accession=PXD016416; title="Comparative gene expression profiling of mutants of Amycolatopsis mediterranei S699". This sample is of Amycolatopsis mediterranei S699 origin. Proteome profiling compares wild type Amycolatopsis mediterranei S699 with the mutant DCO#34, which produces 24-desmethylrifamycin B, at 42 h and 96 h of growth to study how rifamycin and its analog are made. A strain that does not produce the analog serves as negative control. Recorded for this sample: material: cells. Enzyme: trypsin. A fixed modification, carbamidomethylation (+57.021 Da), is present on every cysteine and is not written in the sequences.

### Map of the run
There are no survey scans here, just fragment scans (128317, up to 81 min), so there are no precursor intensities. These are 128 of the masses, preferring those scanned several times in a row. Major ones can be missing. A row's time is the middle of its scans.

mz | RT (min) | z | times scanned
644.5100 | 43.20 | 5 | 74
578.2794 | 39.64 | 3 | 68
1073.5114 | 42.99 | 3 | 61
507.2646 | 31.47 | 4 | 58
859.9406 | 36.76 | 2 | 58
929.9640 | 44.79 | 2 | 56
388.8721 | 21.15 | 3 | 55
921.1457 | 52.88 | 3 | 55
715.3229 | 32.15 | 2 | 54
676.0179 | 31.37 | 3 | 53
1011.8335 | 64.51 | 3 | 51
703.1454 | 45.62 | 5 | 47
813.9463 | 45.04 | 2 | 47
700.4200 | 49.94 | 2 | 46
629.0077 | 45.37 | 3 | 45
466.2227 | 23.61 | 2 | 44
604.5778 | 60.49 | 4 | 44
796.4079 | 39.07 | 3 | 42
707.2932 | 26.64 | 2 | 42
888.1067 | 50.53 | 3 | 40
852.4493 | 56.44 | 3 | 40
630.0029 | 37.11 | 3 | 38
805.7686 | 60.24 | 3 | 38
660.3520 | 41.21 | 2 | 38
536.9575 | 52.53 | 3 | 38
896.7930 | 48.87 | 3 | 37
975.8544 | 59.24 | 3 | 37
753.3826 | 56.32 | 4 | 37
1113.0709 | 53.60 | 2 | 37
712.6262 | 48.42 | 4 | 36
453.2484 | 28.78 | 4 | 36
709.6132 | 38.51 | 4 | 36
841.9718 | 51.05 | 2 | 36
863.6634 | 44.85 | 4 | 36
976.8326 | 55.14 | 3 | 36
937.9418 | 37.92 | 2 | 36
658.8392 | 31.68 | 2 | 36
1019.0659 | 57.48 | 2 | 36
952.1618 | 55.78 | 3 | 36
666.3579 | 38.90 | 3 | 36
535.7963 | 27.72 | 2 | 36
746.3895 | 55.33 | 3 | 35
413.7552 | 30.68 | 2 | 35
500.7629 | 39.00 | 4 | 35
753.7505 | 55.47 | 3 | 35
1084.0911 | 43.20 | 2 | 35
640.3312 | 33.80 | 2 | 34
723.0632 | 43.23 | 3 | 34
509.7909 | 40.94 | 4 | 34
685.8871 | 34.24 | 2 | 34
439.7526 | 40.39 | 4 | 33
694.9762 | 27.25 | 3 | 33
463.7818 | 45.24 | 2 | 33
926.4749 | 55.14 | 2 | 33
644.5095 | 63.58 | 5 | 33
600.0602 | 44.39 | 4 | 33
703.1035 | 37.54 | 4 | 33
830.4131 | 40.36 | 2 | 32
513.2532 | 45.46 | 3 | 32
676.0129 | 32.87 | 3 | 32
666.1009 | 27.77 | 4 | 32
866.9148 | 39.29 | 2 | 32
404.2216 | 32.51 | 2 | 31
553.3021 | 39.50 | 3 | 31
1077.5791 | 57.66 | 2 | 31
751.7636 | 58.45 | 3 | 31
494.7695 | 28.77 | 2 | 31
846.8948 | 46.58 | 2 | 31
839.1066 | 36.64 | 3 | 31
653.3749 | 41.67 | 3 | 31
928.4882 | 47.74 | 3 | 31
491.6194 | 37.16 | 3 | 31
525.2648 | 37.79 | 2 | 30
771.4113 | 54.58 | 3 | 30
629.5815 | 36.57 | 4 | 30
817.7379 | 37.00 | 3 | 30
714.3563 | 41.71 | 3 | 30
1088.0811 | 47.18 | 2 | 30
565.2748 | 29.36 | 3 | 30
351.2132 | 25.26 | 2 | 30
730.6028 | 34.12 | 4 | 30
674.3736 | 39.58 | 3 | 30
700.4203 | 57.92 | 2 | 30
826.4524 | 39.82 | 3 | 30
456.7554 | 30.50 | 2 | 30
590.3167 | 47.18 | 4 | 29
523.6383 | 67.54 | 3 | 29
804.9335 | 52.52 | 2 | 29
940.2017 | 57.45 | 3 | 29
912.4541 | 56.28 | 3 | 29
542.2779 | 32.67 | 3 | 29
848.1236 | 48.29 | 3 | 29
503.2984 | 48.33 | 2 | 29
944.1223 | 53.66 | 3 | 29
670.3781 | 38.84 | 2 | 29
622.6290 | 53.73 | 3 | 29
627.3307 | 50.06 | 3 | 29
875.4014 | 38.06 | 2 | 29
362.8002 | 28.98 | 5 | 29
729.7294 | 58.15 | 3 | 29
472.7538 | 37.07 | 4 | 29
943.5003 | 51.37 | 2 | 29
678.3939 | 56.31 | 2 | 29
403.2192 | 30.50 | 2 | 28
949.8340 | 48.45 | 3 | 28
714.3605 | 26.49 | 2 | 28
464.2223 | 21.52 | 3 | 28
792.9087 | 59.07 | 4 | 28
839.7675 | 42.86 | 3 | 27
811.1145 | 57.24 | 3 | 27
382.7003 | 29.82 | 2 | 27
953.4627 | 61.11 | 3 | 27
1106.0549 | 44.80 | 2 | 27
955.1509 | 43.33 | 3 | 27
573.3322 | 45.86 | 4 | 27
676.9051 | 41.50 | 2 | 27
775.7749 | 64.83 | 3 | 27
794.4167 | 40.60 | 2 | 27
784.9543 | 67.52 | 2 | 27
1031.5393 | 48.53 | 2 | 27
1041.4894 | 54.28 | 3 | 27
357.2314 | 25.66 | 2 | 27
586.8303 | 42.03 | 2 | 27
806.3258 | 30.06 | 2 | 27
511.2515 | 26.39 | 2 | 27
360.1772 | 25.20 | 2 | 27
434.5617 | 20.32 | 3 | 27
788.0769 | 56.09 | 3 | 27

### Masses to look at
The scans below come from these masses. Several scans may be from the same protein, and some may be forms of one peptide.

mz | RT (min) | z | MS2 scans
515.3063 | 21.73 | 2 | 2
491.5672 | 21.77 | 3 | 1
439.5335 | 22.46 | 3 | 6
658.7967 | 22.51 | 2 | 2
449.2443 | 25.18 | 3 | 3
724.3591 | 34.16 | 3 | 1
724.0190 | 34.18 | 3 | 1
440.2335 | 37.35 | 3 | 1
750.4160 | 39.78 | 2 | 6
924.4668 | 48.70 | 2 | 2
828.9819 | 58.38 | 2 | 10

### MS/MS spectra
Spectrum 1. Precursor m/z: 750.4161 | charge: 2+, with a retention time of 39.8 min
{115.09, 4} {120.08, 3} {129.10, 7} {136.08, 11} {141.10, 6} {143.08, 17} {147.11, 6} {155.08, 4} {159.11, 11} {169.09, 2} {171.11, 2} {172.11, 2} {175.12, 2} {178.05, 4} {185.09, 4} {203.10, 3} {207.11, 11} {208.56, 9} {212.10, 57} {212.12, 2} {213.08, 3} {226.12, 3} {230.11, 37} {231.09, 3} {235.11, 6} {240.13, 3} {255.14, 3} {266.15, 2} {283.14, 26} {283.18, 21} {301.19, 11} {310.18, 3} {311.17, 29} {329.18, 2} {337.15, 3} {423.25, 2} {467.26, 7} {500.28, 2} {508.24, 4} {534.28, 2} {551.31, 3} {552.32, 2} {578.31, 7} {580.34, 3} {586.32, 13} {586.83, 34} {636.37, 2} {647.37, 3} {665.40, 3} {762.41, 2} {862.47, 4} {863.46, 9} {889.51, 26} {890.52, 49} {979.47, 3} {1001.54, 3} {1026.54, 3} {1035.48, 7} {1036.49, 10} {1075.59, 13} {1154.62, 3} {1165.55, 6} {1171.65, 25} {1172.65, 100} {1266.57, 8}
Suggested sequence: AASVPGQPQLQLYK
Certainty: confident, 99%
From: Proteasome component (RAM_24920, A0A9R0NZG7)
Fragment assignments: b12-H2O at 1172.65; b3-H2O at 212.10; b3 at 230.11; b4-H2O at 311.17; y7 at 889.51; PGQ internal at 283.14; y10 at 1171.65; b2 at 143.08; y10++ at 586.32; a4 at 301.19; immonium Y at 136.08; y1-H2O at 129.10; QPQL internal at 467.26; y1 at 147.11; a2 at 115.09; PG internal at 155.08; y2 at 310.18; y4 at 551.31; QP internal at 226.12; y10-NH3 at 1154.62; y5-NH3 at 647.37; PQLQL internal at 580.34; y3 at 423.25; y4-NH3 at 534.28; b4 at 329.18

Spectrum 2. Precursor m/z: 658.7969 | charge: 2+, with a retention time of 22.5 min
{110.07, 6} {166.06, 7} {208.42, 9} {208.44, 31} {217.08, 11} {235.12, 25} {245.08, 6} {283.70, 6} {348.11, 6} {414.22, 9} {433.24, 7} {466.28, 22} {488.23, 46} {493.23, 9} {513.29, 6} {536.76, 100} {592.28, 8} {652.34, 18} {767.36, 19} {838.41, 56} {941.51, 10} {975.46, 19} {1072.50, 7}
Suggested sequence: DEPHADADKYR
Certainty: confident, 99%
From: Proteasome component (RAM_24920, A0A9R0NZG7)
Fragment assignments: y9++ at 536.76; y7 at 838.41; y8++ at 488.23; PH internal at 235.12; y3 at 466.28; y6 at 767.36; y8 at 975.46; y5 at 652.34; a2 at 217.08; y10-H2O++ at 592.28; y9 at 1072.50; b2 at 245.08; immonium H at 110.07

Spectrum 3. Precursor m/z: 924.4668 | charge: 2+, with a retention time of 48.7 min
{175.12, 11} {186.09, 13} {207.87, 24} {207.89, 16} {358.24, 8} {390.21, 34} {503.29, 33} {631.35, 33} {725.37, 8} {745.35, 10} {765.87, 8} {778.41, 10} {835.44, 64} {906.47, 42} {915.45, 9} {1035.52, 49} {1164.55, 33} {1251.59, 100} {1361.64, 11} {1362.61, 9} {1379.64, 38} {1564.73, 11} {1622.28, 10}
Suggested sequence: LGIGQQSEEAGFQLSQR
Certainty: confident, 99%
From: Proteasome component (RAM_24920, A0A9R0NZG7)
Fragment assignments: y11 at 1251.59; y7 at 835.44; y9 at 1035.52; y8 at 906.47; y12 at 1379.64; y3 at 390.21; y5 at 631.35; y10 at 1164.55; y4 at 503.29; GQ internal at 186.09; y12-H2O at 1361.64; y1 at 175.12; y14 at 1564.73; y6 at 778.41; y13-H2O++ at 745.35; p-H2O++ at 915.45; y12-NH3 at 1362.61

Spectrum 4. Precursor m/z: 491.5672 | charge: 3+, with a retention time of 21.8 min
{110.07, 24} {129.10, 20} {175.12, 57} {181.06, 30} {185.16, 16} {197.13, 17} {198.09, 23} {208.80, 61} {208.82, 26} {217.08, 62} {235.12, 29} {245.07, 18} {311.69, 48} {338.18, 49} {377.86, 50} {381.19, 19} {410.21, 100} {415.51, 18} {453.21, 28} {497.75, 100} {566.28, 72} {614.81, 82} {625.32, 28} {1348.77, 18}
Relative to scan 2, the neutral mass is about 156.10 Da heavier. Shared peaks include scan 2's b2. Shifted by that mass, divided by the ion's charge: that scan's y8++ to 566.28 (y9++ here), y9++ to 614.81 (y10++ here).
Suggested sequence: DEPHADADKYRR
Certainty: fairly confident, 90%
From: Proteasome component (RAM_24920, A0A9R0NZG7)
Fragment assignments: y10+++ at 410.21; y8++ at 497.75; y10++ at 614.81; y9++ at 566.28; a2 at 217.08; y1 at 175.12; y9+++ at 377.86; y4++ at 311.69; PH internal at 235.12; immonium H at 110.07; b2 at 245.07

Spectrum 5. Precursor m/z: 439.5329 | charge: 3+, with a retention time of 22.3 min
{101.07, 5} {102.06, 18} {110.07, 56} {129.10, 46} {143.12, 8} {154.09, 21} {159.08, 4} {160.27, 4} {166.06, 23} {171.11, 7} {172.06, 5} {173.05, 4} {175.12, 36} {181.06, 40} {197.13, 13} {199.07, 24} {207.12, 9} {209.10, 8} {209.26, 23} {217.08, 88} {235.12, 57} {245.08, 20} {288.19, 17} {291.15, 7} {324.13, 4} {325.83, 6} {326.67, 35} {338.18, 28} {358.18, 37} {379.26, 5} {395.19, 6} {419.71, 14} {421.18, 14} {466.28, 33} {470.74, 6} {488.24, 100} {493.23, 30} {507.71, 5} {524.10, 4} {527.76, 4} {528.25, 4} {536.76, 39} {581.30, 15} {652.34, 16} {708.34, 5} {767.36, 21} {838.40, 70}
Same neutral mass as scan 2, in a different charge state and at about the same time. The peaks in common include scan 2's b2, y3, y5, y6, y7, y8++ and y9++.
Suggested sequence: DEPHADADKYR
Certainty: confident, 99%
From: Proteasome component (RAM_24920, A0A9R0NZG7)
Fragment assignments: y8++ at 488.24; a2 at 217.08; y7 at 838.40; PH internal at 235.12; immonium H at 110.07; y9++ at 536.76; y9+++ at 358.18; y1 at 175.12; y5++ at 326.67; y3 at 466.28; y2 at 338.18; y6 at 767.36; b2 at 245.08; immonium E at 102.06; y5 at 652.34; y4 at 581.30; PHAD internal at 421.18; y7++ at 419.71; PH-CO internal at 207.12; HA internal at 209.10; y4++ at 291.15; y8+++ at 325.83; y9-H2O++ at 527.76; y9-NH3++ at 528.25; b6-H2O++ at 324.13

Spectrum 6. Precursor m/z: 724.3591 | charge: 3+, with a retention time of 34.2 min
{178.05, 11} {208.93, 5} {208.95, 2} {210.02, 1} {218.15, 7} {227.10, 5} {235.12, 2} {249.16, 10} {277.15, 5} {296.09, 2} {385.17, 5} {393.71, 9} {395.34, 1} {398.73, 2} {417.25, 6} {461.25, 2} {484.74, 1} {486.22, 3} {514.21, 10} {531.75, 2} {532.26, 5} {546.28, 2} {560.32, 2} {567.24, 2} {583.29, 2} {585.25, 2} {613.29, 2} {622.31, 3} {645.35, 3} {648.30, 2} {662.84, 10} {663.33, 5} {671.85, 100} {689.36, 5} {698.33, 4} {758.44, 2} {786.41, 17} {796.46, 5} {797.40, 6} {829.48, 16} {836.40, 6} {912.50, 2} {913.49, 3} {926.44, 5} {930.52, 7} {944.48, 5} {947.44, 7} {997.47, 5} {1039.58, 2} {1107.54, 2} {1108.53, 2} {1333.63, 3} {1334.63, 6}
Suggested sequence: LYVDHAHPEYSAPEVTNAR selected as M+2
Certainty: fairly confident, 90%
From: Proteasome component (RAM_24920, A0A9R0NZG7)
Fragment assignments: y7 at 786.41; a2 at 249.16; y7++ at 393.71; y12 13C at 1334.63; b7 at 836.40; b2 at 277.15; y9 at 944.48; y6 at 689.36; SAPE internal at 385.17; b9++ 13C at 532.26; y12 at 1333.63; y10 13C at 1108.53; y10 at 1107.54; y5 at 560.32; b9++ at 531.75

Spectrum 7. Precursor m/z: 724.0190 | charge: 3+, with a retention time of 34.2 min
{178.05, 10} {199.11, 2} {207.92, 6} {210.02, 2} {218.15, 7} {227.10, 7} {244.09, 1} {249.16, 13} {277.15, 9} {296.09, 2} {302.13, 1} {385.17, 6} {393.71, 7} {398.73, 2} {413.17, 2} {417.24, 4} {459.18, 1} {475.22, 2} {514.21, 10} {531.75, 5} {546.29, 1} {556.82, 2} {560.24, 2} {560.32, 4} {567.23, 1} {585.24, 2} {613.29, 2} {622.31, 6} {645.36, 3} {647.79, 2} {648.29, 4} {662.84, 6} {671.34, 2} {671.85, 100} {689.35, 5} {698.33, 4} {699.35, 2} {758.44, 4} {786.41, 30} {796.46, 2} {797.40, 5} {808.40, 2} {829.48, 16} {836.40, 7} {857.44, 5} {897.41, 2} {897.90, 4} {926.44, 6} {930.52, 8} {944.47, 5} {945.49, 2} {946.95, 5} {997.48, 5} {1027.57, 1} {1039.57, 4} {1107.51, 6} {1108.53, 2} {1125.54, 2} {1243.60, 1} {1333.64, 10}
Suggested sequence: LYVDHAHPEYSAPEVTNAR selected as M+1
Certainty: confident, 99%
From: Proteasome component (RAM_24920, A0A9R0NZG7)
Fragment assignments: y7 at 786.41; a2 at 249.16; y12 at 1333.64; b2 at 277.15; b7 at 836.40; y7++ at 393.71; SAPE internal at 385.17; y6 at 689.35; y9 at 944.47; y17++ at 946.95; b9++ at 531.75; y8 at 857.44; b11-H2O++ 13C at 648.29; y5 at 560.32; b11-H2O++ at 647.79; y16++ at 897.41; b10++ at 613.29; y6-H2O at 671.34; b6 at 699.35

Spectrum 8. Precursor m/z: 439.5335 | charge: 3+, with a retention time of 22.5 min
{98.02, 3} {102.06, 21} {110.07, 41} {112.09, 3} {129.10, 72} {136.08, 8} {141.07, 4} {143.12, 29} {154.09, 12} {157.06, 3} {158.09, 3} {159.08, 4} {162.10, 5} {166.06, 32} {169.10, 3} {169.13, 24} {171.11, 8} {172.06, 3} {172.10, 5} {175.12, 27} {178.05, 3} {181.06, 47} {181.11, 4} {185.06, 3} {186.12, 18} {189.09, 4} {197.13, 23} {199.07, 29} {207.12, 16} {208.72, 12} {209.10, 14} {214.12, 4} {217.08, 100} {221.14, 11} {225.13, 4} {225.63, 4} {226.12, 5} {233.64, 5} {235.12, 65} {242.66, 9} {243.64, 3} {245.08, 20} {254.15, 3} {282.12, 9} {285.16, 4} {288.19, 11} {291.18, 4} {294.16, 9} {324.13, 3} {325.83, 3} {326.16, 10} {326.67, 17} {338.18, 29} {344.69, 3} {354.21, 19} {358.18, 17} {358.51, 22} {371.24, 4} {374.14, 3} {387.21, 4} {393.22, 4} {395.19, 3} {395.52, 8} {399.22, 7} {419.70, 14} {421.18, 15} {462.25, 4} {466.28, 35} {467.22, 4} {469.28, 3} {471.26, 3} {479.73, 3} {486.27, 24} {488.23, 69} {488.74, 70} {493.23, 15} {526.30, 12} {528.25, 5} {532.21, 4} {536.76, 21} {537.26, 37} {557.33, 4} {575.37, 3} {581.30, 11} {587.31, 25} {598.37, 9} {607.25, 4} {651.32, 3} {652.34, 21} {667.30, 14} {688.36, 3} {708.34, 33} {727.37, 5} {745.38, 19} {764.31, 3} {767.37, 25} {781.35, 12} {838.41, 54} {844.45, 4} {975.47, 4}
Same neutral mass as scan 2, at another charge and at about the same time. Shared peaks include that scan's b2, y3, y5, y6, y7, y8, y8++ and y9++.
Suggested sequence: DEPHADADKYR
Certainty: confident, 99%
From: Proteasome component (RAM_24920, A0A9R0NZG7)
Fragment assignments: a2 at 217.08; y8++ 13C at 488.74; y8++ at 488.23; y7 at 838.41; immonium H at 110.07; y3 at 466.28; y2 at 338.18; y1 at 175.12; y6 at 767.37; y9+++ 13C at 358.51; y5 at 652.34; y9++ at 536.76; immonium E at 102.06; b2 at 245.08; y9+++ at 358.18; y5++ at 326.67; PHAD internal at 421.18; y7++ at 419.70; y4 at 581.30; immonium Y at 136.08; y9-NH3++ at 528.25; y3++ at 233.64; y8 at 975.47; y3-NH3++ at 225.13; PHADAD internal at 607.25; b5-H2O at 532.21; y8-NH3++ at 479.73; b6-H2O++ at 324.13; immonium R-NH3 at 112.09; y1-NH3 at 158.09; y8+++ at 325.83

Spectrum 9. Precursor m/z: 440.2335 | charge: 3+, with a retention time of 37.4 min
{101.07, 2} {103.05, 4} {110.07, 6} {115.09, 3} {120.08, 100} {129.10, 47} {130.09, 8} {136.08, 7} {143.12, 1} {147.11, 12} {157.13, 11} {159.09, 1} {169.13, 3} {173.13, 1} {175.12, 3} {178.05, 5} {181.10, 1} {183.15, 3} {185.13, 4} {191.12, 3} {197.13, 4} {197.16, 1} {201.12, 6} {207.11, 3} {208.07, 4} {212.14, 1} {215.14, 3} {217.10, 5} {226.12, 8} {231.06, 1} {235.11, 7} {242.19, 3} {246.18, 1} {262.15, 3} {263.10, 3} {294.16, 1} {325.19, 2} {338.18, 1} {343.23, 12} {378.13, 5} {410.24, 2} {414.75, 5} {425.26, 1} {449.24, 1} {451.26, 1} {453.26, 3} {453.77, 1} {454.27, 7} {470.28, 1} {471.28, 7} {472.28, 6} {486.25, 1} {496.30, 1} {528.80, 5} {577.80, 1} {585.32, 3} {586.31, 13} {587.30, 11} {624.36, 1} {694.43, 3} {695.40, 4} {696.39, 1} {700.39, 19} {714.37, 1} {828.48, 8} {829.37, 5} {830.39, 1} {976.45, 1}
Suggested sequence: FDDLKLDEPVK
Certainty: confident, 99%
From: Proteasome component (RAM_24920, A0A9R0NZG7)
Fragment assignments: immonium F at 120.08; y1-H2O at 129.10; y6 at 700.39; y10++ at 586.31; y1 at 147.11; y3 at 343.23; y5 at 587.30; y1-NH3 at 130.09; y7 at 828.48; y8++ at 471.28; a2 at 235.11; y4-H2O at 454.27; y4 at 472.28; y7++ at 414.75; y9++ at 528.80; b3 at 378.13; PV internal at 197.13; b2 at 263.10; LK internal at 242.19; PV-CO internal at 169.13; KLDE internal at 486.25; y10-NH3++ at 577.80; DD internal at 231.06; y2 at 246.18; b7-NH3 at 830.39; y5++ at 294.16; b8 at 976.45

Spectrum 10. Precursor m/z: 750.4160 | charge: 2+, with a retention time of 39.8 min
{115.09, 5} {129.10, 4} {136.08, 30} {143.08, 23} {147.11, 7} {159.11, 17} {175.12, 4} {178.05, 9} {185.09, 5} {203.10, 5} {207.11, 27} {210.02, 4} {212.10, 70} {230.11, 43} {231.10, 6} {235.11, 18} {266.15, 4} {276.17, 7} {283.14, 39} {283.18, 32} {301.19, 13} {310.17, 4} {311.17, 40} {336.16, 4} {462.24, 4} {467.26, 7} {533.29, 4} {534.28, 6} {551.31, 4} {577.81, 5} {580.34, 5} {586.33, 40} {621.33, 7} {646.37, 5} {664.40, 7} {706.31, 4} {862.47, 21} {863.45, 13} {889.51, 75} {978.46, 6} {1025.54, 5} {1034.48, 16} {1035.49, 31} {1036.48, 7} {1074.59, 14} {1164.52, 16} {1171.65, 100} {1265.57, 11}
Same precursor as scan 1 and at about the same time. Recurring here: that scan's b2, b3, y1, y2, y4, y7, y10 and y10++.
Suggested sequence: AASVPGQPQLQLYK
Certainty: confident, 99%
From: Proteasome component (RAM_24920, A0A9R0NZG7)
Fragment assignments: y10 at 1171.65; y7 at 889.51; b3-H2O at 212.10; b3 at 230.11; b4-H2O at 311.17; y10++ at 586.33; PGQ internal at 283.14; immonium Y at 136.08; b2 at 143.08; y9 at 1074.59; QPQL internal at 467.26; y5 at 664.40; y1 at 147.11; PGQPQL internal at 621.33; a2 at 115.09; PQLQL internal at 580.34; y10-NH3++ at 577.81; y4 at 551.31; y1-H2O at 129.10; y2 at 310.17

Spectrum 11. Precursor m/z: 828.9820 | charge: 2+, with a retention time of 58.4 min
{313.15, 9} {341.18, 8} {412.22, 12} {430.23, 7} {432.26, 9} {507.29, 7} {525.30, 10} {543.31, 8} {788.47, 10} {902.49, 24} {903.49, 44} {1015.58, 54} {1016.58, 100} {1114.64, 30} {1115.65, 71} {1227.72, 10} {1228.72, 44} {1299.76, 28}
Suggested sequence: VGTTALVLDLIESGIR
Certainty: fairly confident, 90%
From: Proteasome component (RAM_24920, A0A9R0NZG7)
Fragment assignments: y9 at 1015.58; y10 at 1114.64; y8 at 902.49; b5-H2O at 412.22; b6-H2O at 525.30; y11 at 1227.72; y4 at 432.26; b6 at 543.31; b4-H2O at 341.18; b5 at 430.23

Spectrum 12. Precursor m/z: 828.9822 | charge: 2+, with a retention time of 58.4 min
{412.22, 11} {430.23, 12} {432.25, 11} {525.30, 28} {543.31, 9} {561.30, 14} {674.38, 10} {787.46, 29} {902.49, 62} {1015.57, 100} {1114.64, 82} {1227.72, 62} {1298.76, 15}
The same precursor as scan 11 and at about the same time. The peaks in common include that scan's b5, b6, y4, y8, y9, y10 and y11.
Suggested sequence: VGTTALVLDLIESGIR
Certainty: confident, 99%
From: Proteasome component (RAM_24920, A0A9R0NZG7)
Fragment assignments: y9 at 1015.57; y10 at 1114.64; y8 at 902.49; y11 at 1227.72; y7 at 787.46; b6-H2O at 525.30; y12 at 1298.76; y5 at 561.30; b5 at 430.23; b5-H2O at 412.22; y4 at 432.25; y6 at 674.38; b6 at 543.31

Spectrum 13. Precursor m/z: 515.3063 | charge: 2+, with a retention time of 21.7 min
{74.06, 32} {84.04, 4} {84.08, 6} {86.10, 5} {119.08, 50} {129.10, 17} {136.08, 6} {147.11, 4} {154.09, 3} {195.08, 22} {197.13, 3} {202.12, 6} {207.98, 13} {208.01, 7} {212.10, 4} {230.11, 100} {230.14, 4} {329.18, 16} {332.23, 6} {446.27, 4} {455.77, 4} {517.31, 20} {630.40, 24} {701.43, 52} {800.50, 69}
Suggested sequence: TQVALANGKK
Certainty: confident, 99%
From: Proteasome component (RAM_24920, A0A9R0NZG7)
Fragment assignments: b2 at 230.11; y8 at 800.50; y7 at 701.43; a1 at 74.06; y6 at 630.40; y5 at 517.31; y1-H2O at 129.10; b3 at 329.18; a2 at 202.12; immonium K-NH3 at 84.08; y3 at 332.23; immonium L/I at 86.10; b2-H2O at 212.10; y1 at 147.11; y4 at 446.27; immonium Q-NH3 at 84.04

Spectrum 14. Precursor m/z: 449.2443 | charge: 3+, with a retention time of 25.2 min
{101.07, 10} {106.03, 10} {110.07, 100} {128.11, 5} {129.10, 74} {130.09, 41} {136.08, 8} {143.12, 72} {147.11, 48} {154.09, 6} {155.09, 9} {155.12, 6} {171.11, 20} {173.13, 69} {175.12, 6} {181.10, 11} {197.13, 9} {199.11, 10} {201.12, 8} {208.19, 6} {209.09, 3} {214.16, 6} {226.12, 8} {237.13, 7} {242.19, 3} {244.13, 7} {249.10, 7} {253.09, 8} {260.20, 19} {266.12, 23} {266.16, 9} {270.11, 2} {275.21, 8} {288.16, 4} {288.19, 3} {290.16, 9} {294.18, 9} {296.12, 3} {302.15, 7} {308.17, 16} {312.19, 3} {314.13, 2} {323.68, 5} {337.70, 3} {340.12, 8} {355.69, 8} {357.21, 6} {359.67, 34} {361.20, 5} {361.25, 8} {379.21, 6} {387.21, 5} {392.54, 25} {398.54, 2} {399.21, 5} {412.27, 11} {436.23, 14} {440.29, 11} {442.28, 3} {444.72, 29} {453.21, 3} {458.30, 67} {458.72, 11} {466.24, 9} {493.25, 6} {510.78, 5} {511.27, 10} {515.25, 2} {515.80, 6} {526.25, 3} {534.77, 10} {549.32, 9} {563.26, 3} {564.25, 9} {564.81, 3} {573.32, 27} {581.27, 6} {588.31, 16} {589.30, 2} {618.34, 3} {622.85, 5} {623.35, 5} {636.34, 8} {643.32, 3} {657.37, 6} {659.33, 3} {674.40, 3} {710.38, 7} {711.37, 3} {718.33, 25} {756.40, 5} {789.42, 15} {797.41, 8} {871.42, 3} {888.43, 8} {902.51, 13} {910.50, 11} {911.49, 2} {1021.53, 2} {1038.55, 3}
Suggested sequence: AVHQISHDPTLK
Certainty: confident, 99%
From: Proteasome component (RAM_24920, A0A9R0NZG7)
Fragment assignments: immonium H at 110.07; y1-H2O at 129.10; a2 at 143.12; y4 at 458.30; y1 at 147.11; y1-NH3 at 130.09; b8++ at 444.72; y5 at 573.32; y10+++ at 392.54; HQ internal at 266.12; b2 at 171.11; y2 at 260.20; b3 at 308.17; y10++ at 588.31; b4 at 436.23; y4-H2O at 440.29; y8 at 910.50; PT-H2O internal at 181.10; y9-NH3++ at 511.27; immonium Q at 101.07; b10-H2O++ at 534.77; PT internal at 199.11; PTL-H2O internal at 294.18; b5 at 549.32; HQIS internal at 466.24; b3-H2O at 290.16; HD internal at 253.09; b8 at 888.43; y7 at 797.41; y3 at 361.25; b6 at 636.34; SHD internal at 340.12; y6++ at 355.69; VH internal at 237.13; y6 at 710.38; b9++ at 493.25; HQI internal at 379.21; y7++ at 399.21; b7++ at 387.21; y9-H2O++ at 510.78; DPT-H2O internal at 296.12; ISHD internal at 453.21; PTL internal at 312.19; y2-H2O at 242.19; y9 at 1038.55; b6-H2O at 618.34; y9-NH3 at 1021.53; DPT internal at 314.13
Apparently also in the isolation window: TVDKLDYVHKK (3+, m/z 449.25): b2 at 201.12; y2 at 275.21; y3 at 412.27; y5 at 674.40; y6 at 789.42; y7 at 902.51

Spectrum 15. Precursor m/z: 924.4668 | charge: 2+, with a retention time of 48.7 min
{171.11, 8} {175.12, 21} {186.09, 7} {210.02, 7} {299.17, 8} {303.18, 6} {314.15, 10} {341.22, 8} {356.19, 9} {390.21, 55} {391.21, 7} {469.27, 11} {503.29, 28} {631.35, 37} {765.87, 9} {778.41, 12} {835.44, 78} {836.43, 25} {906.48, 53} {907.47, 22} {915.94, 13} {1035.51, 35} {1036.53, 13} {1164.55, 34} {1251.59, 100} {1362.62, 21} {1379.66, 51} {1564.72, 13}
Same precursor as scan 3 and at about the same time. The peaks in common include scan 3's y6, y7, y8, y9, y10, y11, y12 and y14.
Suggested sequence: LGIGQQSEEAGFQLSQR
Certainty: confident, 99%
From: Proteasome component (RAM_24920, A0A9R0NZG7)
Fragment assignments: y11 at 1251.59; y7 at 835.44; y3 at 390.21; y8 at 906.48; y12 at 1379.66; y5 at 631.35; y9 at 1035.51; y10 at 1164.55; y4 at 503.29; y1 at 175.12; y12-NH3 at 1362.62; p-NH3++ at 915.94; y14 at 1564.72; y6 at 778.41; b5 at 469.27; GQQ internal at 314.15; GIGQ internal at 356.19; b4 at 341.22; IGQ internal at 299.17; b2 at 171.11; GQ internal at 186.09; y2 at 303.18

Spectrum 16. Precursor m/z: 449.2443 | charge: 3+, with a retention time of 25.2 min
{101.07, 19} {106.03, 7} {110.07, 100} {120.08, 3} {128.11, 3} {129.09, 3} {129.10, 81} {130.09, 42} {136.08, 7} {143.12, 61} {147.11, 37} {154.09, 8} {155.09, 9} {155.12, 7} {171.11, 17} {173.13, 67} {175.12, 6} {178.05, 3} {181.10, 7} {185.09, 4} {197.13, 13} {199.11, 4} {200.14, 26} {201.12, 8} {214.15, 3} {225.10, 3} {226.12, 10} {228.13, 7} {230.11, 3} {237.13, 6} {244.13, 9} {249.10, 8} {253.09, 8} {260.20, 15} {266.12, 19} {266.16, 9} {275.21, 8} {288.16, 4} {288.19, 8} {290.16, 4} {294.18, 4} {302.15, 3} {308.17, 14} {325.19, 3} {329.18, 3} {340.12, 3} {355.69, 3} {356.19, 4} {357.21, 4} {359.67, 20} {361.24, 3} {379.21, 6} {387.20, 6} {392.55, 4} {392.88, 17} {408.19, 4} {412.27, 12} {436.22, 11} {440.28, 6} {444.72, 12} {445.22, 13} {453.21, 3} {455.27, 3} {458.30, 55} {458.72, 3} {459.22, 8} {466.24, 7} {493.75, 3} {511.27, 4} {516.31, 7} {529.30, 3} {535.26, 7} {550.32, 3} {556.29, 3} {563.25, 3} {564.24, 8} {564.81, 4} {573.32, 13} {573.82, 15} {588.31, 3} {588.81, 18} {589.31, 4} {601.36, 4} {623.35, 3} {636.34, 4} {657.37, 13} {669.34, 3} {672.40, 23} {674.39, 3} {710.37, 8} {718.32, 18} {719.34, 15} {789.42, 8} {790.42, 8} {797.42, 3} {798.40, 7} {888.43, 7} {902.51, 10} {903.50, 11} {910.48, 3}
The same precursor as scan 14 and at about the same time. The peaks in common include that scan's y3, y4, y5, y6, y6++, y7, y10++ and y10+++.
Suggested sequence: AVHQISHDPTLK
Certainty: confident, 99%
From: Proteasome component (RAM_24920, A0A9R0NZG7)
Fragment assignments: immonium H at 110.07; y1-H2O at 129.10; a2 at 143.12; y4 at 458.30; y1-NH3 at 130.09; y1 at 147.11; immonium Q at 101.07; b2 at 171.11; y2 at 260.20; b3 at 308.17; y5 at 573.32; b8++ at 444.72; b5-H2O++ at 266.16; y6 at 710.37; b10-NH3++ at 535.26; HQIS internal at 466.24; b8 at 888.43; y4-H2O at 440.28; b7++ at 387.20; HQI internal at 379.21; y10+++ at 392.55; b6 at 636.34; y9-NH3++ at 511.27; b3-H2O at 290.16; y3 at 361.24; y7 at 797.42; y10++ at 588.31; SHD internal at 340.12; y6++ at 355.69; ISHD internal at 453.21; y5-NH3 at 556.29

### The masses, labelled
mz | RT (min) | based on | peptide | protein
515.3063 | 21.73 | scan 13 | TQVALANGKK | Proteasome component (A0A9R0NZG7)
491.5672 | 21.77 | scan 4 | DEPHADADKYRR | Proteasome component (A0A9R0NZG7)
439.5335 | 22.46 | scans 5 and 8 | DEPHADADKYR | Proteasome component (A0A9R0NZG7)
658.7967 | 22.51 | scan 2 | DEPHADADKYR | Proteasome component (A0A9R0NZG7)
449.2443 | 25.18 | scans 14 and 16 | AVHQISHDPTLK | Proteasome component (A0A9R0NZG7)
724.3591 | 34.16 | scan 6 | LYVDHAHPEYSAPEVTNAR selected as M+2 | Proteasome component (A0A9R0NZG7)
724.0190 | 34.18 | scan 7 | LYVDHAHPEYSAPEVTNAR selected as M+1 | Proteasome component (A0A9R0NZG7)
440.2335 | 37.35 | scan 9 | FDDLKLDEPVK | Proteasome component (A0A9R0NZG7)
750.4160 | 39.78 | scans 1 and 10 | AASVPGQPQLQLYK | Proteasome component (A0A9R0NZG7)
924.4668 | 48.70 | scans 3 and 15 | LGIGQQSEEAGFQLSQR | Proteasome component (A0A9R0NZG7)
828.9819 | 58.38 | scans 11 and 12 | VGTTALVLDLIESGIR | Proteasome component (A0A9R0NZG7)

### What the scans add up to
- Scans 1, 2, 3, 4, 5, 6, 7, 8, 9, 10, 11, 12, 13, 14, 15 and 16: 9 peptides of Proteasome component (RAM_24920, A0A9R0NZG7). These scans cover residues 92-110, 130-143, 190-206, 229-240 and 259-307 of its 500 residues.